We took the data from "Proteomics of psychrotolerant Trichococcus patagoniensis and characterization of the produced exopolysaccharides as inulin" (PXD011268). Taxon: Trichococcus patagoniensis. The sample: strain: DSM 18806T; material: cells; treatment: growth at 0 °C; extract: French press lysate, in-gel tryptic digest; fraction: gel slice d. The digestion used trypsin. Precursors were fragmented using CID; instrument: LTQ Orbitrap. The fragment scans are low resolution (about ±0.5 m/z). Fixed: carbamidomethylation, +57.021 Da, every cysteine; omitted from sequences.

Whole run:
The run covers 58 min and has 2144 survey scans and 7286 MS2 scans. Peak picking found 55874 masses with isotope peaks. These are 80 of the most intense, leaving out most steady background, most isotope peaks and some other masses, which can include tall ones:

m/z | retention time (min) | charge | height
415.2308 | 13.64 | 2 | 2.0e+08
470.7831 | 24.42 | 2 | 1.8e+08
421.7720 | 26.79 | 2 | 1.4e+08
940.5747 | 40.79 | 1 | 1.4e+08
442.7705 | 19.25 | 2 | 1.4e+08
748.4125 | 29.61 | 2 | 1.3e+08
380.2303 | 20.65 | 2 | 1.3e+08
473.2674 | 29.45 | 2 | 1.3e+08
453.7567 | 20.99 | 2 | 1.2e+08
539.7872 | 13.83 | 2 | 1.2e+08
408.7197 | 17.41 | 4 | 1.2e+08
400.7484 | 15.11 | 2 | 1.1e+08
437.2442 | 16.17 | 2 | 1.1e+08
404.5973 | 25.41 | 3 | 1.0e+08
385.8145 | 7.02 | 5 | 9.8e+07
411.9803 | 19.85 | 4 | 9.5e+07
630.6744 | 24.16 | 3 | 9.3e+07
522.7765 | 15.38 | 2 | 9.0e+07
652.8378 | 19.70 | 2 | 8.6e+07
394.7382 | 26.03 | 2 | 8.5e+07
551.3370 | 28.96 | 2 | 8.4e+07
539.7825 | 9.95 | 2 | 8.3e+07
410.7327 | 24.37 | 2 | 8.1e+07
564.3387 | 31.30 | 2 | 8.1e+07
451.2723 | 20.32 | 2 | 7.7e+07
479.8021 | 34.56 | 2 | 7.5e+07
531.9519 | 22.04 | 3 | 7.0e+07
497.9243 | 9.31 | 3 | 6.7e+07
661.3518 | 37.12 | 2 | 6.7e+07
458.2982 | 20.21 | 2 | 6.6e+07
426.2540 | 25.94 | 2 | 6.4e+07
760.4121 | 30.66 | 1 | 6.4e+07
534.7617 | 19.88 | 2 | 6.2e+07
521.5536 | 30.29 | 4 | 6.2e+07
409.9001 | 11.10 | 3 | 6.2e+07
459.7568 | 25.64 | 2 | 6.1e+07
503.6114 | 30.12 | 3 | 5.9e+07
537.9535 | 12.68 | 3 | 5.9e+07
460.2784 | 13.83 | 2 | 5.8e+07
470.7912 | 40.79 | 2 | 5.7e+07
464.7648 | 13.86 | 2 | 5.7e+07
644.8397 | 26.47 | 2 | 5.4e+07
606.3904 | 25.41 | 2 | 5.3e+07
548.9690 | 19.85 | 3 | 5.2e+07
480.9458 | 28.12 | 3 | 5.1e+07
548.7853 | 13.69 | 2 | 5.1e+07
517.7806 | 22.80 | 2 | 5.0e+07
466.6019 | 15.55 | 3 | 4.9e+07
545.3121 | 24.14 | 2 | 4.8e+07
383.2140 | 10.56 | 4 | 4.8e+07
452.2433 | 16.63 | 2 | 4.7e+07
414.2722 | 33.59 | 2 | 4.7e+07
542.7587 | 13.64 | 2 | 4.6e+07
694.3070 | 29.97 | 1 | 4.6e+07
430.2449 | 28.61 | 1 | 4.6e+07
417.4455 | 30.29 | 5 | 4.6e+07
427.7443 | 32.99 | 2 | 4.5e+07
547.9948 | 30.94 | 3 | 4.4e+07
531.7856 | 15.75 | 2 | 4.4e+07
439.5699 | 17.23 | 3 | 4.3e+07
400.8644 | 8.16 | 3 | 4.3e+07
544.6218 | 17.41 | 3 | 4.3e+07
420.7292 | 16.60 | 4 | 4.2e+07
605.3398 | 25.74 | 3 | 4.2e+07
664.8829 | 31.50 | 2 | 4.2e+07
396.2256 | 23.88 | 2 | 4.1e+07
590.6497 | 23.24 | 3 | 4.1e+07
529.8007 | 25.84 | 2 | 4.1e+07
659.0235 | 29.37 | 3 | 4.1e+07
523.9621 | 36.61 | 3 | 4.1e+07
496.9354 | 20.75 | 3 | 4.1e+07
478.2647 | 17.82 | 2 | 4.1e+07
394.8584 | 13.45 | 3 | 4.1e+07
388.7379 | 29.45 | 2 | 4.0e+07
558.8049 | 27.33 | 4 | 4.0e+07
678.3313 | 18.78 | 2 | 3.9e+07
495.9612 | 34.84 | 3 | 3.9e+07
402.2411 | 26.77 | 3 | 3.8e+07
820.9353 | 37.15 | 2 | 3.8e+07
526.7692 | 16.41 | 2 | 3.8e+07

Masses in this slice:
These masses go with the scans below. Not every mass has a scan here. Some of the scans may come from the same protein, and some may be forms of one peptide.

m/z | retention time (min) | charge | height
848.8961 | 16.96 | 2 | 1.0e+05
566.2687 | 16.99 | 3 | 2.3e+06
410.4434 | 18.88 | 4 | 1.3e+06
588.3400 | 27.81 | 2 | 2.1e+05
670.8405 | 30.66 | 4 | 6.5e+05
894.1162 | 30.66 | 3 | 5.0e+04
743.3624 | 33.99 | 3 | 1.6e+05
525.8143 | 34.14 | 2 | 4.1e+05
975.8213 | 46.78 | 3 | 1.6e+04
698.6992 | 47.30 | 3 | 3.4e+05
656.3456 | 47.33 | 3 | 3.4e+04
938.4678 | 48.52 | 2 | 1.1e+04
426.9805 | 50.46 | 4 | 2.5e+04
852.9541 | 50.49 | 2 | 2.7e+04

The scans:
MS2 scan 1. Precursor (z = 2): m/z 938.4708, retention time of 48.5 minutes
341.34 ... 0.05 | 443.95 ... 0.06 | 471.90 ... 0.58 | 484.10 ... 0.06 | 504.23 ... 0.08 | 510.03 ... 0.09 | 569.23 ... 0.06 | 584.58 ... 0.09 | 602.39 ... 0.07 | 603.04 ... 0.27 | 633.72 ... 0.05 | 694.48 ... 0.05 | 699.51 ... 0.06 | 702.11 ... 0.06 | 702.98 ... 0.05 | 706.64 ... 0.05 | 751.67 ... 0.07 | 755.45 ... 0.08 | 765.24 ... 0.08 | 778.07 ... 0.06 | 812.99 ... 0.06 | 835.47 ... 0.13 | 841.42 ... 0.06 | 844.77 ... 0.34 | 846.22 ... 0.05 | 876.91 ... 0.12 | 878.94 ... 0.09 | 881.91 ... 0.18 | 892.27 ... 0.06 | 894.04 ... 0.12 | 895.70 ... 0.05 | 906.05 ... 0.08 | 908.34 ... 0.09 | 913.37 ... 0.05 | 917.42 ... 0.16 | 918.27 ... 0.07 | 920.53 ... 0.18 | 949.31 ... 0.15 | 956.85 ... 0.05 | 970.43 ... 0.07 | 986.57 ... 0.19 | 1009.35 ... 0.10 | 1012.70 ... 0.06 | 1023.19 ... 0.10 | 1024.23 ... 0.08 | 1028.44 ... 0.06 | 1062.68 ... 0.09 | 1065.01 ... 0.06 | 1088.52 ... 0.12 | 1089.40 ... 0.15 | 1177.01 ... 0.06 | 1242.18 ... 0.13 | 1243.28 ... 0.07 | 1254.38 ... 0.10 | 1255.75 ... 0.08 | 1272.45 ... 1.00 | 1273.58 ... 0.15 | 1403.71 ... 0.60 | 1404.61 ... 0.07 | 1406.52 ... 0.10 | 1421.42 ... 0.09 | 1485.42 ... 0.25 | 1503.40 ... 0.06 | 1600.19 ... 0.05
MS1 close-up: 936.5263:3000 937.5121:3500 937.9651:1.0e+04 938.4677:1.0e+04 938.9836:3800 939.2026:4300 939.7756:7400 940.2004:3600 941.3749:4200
Best hit: SVWVMPIINSDGWNTR isolated at M+1
How sure: 0.99
Source protein: Uncharacterized protein (C8U37_10198, A0A2T5IR06)
Fragment ions: 1272.45 (y(11)), 1403.71 (y(12)), 471.90 (b(4)), 844.77 (y(14)(2+)), 603.04 (b(5)), 1485.42 (b(13)), 1273.58 (y(11) isotope), 949.31 (y(8)), 1242.18 (b(11)), 1254.38 (y(11)-H2O), 1023.19 (b(9)-NH3), 908.34 (b(8)-H2O), 751.67 (y(13)(2+)), 1243.28 (b(11) isotope), 1404.61 (y(12) isotope), 443.95 (a(4)), 702.11 (y(12)(2+))

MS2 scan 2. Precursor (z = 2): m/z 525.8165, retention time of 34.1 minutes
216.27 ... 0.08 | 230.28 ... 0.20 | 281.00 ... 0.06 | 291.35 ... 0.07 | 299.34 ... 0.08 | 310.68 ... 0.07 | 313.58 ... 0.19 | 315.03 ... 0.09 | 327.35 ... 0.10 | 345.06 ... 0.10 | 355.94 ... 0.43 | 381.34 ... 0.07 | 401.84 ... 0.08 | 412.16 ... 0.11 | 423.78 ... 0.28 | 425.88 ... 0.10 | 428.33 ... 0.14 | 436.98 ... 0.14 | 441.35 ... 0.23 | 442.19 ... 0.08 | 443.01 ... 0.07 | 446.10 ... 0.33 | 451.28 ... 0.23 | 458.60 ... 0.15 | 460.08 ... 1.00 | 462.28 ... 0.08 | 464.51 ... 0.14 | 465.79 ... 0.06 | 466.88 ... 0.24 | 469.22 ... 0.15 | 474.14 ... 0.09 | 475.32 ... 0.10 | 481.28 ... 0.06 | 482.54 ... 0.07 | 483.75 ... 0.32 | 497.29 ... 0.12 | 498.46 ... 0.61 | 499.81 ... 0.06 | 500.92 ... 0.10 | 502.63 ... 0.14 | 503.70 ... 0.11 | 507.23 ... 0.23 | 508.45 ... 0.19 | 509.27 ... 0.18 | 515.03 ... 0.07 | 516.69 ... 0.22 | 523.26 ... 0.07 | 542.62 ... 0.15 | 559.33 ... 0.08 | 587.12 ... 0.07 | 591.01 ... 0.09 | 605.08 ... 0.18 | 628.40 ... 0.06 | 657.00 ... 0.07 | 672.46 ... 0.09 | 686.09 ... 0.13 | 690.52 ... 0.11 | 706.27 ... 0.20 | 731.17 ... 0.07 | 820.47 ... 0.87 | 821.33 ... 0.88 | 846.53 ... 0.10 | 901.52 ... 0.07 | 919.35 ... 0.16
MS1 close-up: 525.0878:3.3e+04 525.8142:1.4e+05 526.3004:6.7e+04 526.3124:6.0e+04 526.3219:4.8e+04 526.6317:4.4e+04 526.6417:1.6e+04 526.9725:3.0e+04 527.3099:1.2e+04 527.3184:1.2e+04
Best hit: TKDFLSKVL
How sure: 0.99
Source protein: Amino acid ABC transporter ATP-binding protein (PAAT family) (C8U37_11458, A0A2T5IHL4)
Fragment ions: 460.08 (b(8)(2+)), 821.33 (y(7)), 820.47 (b(7)), 446.10 (y(4)), 516.69 (prec-H2O(2+)), 706.27 (y(6)), 605.08 (b(5)), 919.35 (b(8)), 345.06 (b(3)), 475.32 (y(8)(2+)), 474.14 (b(4)-H2O), 559.33 (y(5)), 587.12 (b(5)-H2O)

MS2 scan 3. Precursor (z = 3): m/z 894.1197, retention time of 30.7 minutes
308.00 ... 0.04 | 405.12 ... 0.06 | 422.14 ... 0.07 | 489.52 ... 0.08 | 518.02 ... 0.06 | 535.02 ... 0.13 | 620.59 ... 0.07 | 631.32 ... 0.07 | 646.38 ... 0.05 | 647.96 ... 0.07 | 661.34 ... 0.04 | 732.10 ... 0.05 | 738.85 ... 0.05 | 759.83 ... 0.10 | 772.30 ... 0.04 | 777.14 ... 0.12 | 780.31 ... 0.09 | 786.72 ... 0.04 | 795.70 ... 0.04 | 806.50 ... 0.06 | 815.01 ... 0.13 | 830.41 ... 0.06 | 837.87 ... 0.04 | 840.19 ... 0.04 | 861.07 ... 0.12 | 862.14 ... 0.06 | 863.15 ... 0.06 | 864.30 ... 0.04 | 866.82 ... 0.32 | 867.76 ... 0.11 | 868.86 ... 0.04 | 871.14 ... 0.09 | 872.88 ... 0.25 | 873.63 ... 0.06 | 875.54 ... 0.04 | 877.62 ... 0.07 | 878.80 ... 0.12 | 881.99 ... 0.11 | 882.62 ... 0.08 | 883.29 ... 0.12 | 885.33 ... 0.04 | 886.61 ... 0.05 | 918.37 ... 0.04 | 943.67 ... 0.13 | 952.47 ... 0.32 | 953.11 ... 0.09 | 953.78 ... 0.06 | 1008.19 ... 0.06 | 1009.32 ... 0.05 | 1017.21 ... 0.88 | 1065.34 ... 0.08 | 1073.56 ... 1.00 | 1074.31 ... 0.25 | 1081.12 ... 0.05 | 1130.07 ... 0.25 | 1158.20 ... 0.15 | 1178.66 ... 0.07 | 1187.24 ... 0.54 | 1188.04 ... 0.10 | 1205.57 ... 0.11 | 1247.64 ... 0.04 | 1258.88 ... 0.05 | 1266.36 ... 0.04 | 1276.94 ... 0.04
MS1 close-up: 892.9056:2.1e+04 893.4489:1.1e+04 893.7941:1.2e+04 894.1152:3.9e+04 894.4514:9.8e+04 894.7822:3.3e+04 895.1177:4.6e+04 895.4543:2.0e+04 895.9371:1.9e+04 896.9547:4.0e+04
Best hit: CM(ox)NLLEEPTSGKVIFEGQEINKK
How sure: 0.90
Source protein: Amino acid ABC transporter ATP-binding protein (PAAT family) (C8U37_11458, A0A2T5IHL4)
Fragment ions: 1073.56 (y(19)(2+)), 1017.21 (y(18)(2+)), 1187.24 (y(21)(2+)), 952.47 (y(17)(2+)), 1130.07 (y(20)(2+)), 535.02 (b(4)), 943.67 (y(17)-H2O(2+)), 777.14 (b(6)), 878.80 (y(16)-H2O(2+)), 1205.57 (y(10)), 780.31 (y(14)-NH3(2+) or y(14)-H2O(2+)), 631.32 (y(5)), 422.14 (b(3)), 518.02 (b(4)-NH3), 308.00 (b(2))

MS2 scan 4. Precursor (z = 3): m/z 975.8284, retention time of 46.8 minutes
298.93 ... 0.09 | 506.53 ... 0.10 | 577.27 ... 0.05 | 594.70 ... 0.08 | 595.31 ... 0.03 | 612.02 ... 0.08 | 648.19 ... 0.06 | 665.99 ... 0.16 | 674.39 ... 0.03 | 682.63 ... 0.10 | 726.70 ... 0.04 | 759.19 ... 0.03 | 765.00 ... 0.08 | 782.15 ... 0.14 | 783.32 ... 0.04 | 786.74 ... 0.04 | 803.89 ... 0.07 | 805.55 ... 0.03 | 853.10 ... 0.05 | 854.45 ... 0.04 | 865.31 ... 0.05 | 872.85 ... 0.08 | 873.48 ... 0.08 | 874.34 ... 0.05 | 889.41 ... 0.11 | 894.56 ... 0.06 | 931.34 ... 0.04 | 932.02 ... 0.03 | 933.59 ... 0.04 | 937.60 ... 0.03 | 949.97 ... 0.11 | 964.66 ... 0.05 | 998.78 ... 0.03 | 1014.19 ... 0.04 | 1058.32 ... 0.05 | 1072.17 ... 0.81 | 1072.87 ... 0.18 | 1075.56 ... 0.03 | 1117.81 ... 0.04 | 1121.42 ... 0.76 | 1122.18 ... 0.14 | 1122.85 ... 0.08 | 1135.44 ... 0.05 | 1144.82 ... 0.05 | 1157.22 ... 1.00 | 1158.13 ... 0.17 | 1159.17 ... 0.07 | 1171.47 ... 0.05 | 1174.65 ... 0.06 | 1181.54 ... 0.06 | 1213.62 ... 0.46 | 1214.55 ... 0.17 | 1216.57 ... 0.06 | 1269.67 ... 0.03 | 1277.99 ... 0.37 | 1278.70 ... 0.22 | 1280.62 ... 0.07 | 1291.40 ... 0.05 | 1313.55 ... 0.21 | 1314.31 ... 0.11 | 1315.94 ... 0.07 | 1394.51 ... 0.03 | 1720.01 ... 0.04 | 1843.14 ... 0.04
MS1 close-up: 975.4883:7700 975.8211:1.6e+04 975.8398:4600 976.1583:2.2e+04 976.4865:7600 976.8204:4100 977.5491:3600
Best hit: ANLAEIAVPYYIAQSGRDELISADCGK isolated at M+1
How sure: 0.90
Source protein: Carboxylesterase (C8U37_105170, A0A2T5IN70)
Fragment ions: 1157.22 (y(21)(2+)), 1072.17 (y(19)(2+)), 1121.42 (y(20)(2+)), 1213.62 (y(22)(2+)), 1277.99 (y(23)(2+)), 1313.55 (y(24)(2+)), 665.99 (b(7)-NH3), 782.15 (b(8)), 682.63 (y(18)(3+)), 298.93 (b(3)), 612.02 (b(6)), 803.89 (y(15)(2+)), 1135.44 (b(21)-H2O(2+)), 783.32 (b(8) isotope)

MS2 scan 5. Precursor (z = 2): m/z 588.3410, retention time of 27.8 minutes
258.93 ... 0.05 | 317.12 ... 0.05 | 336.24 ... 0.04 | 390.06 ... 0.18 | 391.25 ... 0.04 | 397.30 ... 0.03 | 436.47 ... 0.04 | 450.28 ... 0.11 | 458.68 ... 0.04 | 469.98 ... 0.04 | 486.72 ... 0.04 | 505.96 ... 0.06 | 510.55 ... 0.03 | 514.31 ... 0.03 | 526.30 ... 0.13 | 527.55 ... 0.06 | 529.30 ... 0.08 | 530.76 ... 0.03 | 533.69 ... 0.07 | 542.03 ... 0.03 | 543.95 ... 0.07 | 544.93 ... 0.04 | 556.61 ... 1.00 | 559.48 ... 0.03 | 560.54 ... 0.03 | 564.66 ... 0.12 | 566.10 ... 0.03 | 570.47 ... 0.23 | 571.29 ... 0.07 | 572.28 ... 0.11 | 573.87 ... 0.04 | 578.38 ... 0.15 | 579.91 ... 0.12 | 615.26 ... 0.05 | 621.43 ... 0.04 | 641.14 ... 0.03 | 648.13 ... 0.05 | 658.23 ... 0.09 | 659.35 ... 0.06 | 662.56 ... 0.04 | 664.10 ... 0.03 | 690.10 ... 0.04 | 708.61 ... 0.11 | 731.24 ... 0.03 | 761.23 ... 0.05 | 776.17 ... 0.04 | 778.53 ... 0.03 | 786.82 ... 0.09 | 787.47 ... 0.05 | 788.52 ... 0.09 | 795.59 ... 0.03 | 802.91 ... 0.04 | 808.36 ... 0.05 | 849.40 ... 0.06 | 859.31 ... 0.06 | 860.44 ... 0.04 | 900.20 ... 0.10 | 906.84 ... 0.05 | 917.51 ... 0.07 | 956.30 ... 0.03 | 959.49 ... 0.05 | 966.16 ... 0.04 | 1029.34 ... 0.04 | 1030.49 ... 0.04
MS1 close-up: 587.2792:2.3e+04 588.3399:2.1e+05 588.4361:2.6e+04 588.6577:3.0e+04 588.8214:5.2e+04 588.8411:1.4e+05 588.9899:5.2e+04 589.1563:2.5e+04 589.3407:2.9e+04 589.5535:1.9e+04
Best hit: M(ox)ELKELVGLK
How sure: 0.99
Source protein: Ribose-5-phosphate isomerase A (rpiA, A0A2T5IMT2)
Fragment ions: 390.06 (b(3)), 450.28 (y(8)(2+)), 658.23 (y(6)), 529.30 (y(5)), 859.31 (b(7)), 258.93 (b(2)-H2O), 317.12 (y(3)), 1029.34 (b(9)), 391.25 (b(3) isotope)

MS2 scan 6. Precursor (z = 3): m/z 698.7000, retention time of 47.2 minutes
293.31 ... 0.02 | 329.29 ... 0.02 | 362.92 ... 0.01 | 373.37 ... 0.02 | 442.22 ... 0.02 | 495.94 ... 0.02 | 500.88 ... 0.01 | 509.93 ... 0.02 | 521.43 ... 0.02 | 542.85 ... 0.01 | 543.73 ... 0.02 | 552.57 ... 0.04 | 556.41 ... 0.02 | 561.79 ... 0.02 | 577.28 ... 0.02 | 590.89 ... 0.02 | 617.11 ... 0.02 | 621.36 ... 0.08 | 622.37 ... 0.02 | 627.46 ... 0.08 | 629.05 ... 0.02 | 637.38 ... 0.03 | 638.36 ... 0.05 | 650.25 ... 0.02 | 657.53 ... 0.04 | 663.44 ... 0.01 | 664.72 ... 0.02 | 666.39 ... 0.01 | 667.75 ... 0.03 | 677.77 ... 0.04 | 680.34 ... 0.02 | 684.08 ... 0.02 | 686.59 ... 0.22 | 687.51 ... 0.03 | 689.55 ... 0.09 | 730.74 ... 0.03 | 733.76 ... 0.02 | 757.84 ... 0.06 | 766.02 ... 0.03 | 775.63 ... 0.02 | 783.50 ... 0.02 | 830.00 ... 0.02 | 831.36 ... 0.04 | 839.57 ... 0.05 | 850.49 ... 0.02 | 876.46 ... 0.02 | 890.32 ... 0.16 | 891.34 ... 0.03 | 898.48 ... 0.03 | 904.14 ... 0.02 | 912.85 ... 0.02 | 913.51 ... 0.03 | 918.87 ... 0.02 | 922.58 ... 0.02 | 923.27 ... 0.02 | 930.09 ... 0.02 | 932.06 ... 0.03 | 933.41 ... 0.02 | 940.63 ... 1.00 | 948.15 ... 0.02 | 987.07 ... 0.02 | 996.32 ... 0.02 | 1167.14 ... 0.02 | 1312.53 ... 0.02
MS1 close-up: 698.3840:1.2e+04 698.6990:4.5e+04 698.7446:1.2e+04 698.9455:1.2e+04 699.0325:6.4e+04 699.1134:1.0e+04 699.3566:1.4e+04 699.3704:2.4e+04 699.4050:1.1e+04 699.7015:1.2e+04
Best hit: no reliable match

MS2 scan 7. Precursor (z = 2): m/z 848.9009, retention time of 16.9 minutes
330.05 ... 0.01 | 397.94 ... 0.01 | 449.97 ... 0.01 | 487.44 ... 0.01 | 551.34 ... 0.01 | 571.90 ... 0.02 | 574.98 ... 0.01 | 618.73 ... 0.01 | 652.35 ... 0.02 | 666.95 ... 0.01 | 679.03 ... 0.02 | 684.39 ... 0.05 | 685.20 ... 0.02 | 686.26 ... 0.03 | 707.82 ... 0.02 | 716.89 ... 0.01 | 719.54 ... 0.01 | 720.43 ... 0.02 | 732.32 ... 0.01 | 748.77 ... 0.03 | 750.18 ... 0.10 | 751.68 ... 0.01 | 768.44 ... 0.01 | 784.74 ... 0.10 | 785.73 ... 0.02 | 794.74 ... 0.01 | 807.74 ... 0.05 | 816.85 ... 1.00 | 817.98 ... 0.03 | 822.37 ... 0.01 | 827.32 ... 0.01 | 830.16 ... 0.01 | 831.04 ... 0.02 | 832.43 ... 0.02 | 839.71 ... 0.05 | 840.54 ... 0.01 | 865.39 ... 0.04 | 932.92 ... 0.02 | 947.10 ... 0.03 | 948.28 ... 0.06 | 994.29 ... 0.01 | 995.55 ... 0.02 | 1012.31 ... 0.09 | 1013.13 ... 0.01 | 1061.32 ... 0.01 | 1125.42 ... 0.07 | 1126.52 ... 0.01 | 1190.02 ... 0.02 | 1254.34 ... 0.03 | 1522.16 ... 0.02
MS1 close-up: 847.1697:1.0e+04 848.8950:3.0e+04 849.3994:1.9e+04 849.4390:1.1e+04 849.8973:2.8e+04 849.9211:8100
Best hit: AEEIEIM(ox)DAQTM(ox)KR
How sure: 0.99
Source protein: Bifunctional protein PyrR (pyrR, A0A2T5IL20)
Fragment ions: 750.18 (y(6)), 1012.31 (y(8)), 1125.42 (y(9)), 839.71 (prec-H2O(2+)), 684.39 (y(11)(2+)), 865.39 (y(7)), 1254.34 (y(10)), 947.10 (b(8)), 748.77 (y(12)(2+)), 571.90 (b(5)), 1013.13 (y(8) isotope), 1126.52 (y(9) isotope)

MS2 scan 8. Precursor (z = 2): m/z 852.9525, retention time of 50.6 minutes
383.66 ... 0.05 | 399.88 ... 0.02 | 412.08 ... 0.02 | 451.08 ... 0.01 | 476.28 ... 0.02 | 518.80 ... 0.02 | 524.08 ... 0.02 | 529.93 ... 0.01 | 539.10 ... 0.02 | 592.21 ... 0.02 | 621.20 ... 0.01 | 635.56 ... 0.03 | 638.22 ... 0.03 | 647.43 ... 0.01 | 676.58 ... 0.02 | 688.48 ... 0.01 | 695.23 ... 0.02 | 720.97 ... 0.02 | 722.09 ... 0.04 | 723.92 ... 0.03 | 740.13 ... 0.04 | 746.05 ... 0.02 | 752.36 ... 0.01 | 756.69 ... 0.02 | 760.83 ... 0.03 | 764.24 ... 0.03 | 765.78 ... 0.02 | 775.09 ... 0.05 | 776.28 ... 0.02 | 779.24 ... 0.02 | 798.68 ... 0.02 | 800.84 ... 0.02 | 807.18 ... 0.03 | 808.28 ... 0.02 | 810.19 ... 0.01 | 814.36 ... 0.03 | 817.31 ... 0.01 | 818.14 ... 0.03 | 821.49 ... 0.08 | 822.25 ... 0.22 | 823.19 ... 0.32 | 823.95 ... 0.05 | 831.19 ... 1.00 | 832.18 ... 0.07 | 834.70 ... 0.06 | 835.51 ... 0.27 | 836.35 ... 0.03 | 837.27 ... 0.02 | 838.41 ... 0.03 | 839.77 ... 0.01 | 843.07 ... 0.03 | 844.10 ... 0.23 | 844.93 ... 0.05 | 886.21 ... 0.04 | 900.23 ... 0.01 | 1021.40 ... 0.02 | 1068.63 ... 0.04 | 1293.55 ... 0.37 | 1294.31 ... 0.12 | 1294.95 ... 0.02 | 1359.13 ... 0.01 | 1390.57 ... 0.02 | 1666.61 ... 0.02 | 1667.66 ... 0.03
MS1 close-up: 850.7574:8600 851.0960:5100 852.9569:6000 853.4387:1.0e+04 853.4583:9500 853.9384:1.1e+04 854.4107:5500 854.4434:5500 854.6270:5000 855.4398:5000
Best hit: AINLPEPFFFEAGPR
How sure: 0.90
Source protein: Carboxylesterase (C8U37_105170, A0A2T5IN70)
Fragment ions: 1293.55 (y(11)), 823.19 (y(7)), 844.10 (prec-H2O(2+)), 760.83 (y(13)(2+)), 638.22 (b(6))

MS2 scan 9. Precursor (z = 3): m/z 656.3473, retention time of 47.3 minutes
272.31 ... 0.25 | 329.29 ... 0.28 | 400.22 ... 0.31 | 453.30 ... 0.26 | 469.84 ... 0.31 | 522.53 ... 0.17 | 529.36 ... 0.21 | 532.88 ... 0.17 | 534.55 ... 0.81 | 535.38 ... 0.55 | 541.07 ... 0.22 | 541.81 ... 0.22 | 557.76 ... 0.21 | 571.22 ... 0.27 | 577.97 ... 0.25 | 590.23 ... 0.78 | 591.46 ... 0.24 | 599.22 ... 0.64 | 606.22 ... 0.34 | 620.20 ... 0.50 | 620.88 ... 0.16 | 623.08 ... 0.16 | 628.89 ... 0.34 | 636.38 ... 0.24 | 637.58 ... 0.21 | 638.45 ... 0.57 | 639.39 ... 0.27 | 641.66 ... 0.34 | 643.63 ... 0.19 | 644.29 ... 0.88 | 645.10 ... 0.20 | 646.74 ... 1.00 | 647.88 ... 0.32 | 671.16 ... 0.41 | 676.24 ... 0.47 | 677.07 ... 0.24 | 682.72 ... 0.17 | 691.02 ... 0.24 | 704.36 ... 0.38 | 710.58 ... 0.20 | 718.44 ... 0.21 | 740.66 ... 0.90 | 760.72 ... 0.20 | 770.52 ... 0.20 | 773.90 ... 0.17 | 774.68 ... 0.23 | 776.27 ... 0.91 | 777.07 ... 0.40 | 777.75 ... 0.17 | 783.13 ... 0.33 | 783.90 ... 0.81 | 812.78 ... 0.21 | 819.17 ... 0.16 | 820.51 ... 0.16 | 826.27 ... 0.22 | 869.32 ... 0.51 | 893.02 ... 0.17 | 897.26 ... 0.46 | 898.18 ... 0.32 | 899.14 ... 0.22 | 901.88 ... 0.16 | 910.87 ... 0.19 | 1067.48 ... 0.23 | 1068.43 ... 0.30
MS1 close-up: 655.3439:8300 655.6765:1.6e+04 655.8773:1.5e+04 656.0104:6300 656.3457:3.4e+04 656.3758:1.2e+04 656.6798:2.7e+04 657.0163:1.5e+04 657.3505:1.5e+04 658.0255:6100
Best hit: MKAINLPEPFFFEAGPR isolated at M+3
How sure: 0.99
Source protein: Carboxylesterase (C8U37_105170, A0A2T5IN70)
Fragment ions: 534.55 (y(9)(2+)), 599.22 (y(10)(2+)), 676.24 (y(6)), 897.26 (b(8)), 671.16 (b(6)), 783.13 (b(13)(2+)), 898.18 (b(8) isotope), 400.22 (y(4)), 571.22 (b(10)(2+)), 677.07 (y(6) isotope), 1067.48 (y(9)), 541.07 (b(5)-NH3), 529.36 (y(5)), 718.44 (b(12)(2+)), 760.72 (y(13)(2+)), 773.90 (b(13)-H2O(2+))

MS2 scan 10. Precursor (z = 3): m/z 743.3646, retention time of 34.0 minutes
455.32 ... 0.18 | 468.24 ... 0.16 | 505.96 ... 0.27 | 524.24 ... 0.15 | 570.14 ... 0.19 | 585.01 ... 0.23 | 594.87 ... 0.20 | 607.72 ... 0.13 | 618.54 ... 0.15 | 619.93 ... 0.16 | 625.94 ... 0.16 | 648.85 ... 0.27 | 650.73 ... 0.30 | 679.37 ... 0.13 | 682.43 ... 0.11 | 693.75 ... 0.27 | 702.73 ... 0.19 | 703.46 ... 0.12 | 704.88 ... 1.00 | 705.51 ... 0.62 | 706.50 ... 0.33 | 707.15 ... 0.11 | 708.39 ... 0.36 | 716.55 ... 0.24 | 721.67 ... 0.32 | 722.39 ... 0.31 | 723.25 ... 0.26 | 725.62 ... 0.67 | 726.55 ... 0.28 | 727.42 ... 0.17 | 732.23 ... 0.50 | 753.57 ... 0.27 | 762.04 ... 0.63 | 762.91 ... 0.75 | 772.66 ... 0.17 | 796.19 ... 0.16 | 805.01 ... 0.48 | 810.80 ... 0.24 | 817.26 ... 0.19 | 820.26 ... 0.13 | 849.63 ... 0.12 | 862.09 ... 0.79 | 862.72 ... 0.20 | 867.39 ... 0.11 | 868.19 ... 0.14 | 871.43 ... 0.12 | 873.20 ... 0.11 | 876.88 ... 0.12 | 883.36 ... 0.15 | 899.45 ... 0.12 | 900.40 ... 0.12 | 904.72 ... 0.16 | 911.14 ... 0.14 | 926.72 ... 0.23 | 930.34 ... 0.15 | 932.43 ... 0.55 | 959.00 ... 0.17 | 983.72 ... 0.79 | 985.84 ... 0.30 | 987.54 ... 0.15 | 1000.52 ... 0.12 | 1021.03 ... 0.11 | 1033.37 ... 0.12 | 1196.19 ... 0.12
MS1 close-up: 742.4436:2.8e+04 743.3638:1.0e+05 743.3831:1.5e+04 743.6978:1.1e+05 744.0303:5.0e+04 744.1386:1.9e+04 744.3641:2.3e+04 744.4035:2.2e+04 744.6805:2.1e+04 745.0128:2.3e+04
Best hit: DM(ox)NENPVLHETNIPFSVAGK
How sure: 0.99
Source protein: Bifunctional protein PyrR (pyrR, A0A2T5IL20)
Fragment ions: 983.72 (y(18)(2+)), 862.09 (y(16)(2+)), 762.04 (b(13)(2+)), 932.43 (y(9)), 805.01 (y(15)(2+)), 505.96 (b(4)), 648.85 (b(11)(2+)), 810.80 (b(14)(2+)), 926.72 (y(17)(2+)), 1033.37 (y(10)), 707.15 (y(13)(2+))

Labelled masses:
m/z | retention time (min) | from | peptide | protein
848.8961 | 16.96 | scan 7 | AEEIEIM(ox)DAQTM(ox)KR | pyrR
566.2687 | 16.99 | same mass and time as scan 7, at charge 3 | AEEIEIM(ox)DAQTM(ox)KR | pyrR
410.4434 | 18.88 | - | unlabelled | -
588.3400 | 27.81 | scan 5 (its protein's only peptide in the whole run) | M(ox)ELKELVGLK | rpiA (rests on one peptide)
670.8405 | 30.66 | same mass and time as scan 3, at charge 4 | CM(ox)NLLEEPTSGKVIFEGQEINKK | Amino acid ABC transporter ATP-binding protein (PAAT family) (A0A2T5IHL4)
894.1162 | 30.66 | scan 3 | CM(ox)NLLEEPTSGKVIFEGQEINKK | Amino acid ABC transporter ATP-binding protein (PAAT family) (A0A2T5IHL4)
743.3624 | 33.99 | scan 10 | DM(ox)NENPVLHETNIPFSVAGK | pyrR
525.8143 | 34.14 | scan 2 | TKDFLSKVL | Amino acid ABC transporter ATP-binding protein (PAAT family) (A0A2T5IHL4)
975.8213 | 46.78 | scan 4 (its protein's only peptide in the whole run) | ANLAEIAVPYYIAQSGRDELISADCGK isolated at M+1 | Carboxylesterase (A0A2T5IN70) (rests on one peptide)
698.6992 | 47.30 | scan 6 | unlabelled | -
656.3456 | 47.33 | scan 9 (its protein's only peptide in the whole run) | MKAINLPEPFFFEAGPR isolated at M+3 | Carboxylesterase (A0A2T5IN70) (rests on one peptide)
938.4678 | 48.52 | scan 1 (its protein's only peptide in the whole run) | SVWVMPIINSDGWNTR isolated at M+1 | Uncharacterized protein (A0A2T5IR06) (rests on one peptide)
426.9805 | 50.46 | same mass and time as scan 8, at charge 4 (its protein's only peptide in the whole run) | AINLPEPFFFEAGPR | Carboxylesterase (A0A2T5IN70) (rests on one peptide)
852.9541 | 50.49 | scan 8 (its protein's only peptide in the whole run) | AINLPEPFFFEAGPR | Carboxylesterase (A0A2T5IN70) (rests on one peptide)

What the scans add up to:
- Scans 2 and 3: 2 peptides of Amino acid ABC transporter ATP-binding protein (PAAT family) (C8U37_11458, A0A2T5IHL4). These scans cover residues 46-68 and 232-240 of its 240 residues.
- Scans 4, 8 and 9: 3 peptides of Carboxylesterase (C8U37_105170, A0A2T5IN70). These scans cover residues 1-17 and 178-204 of its 252 residues.
- Scans 7 and 10: 2 peptides of Bifunctional protein PyrR (pyrR, A0A2T5IL20). These scans cover residues 2-15 and 79-98 of its 179 residues.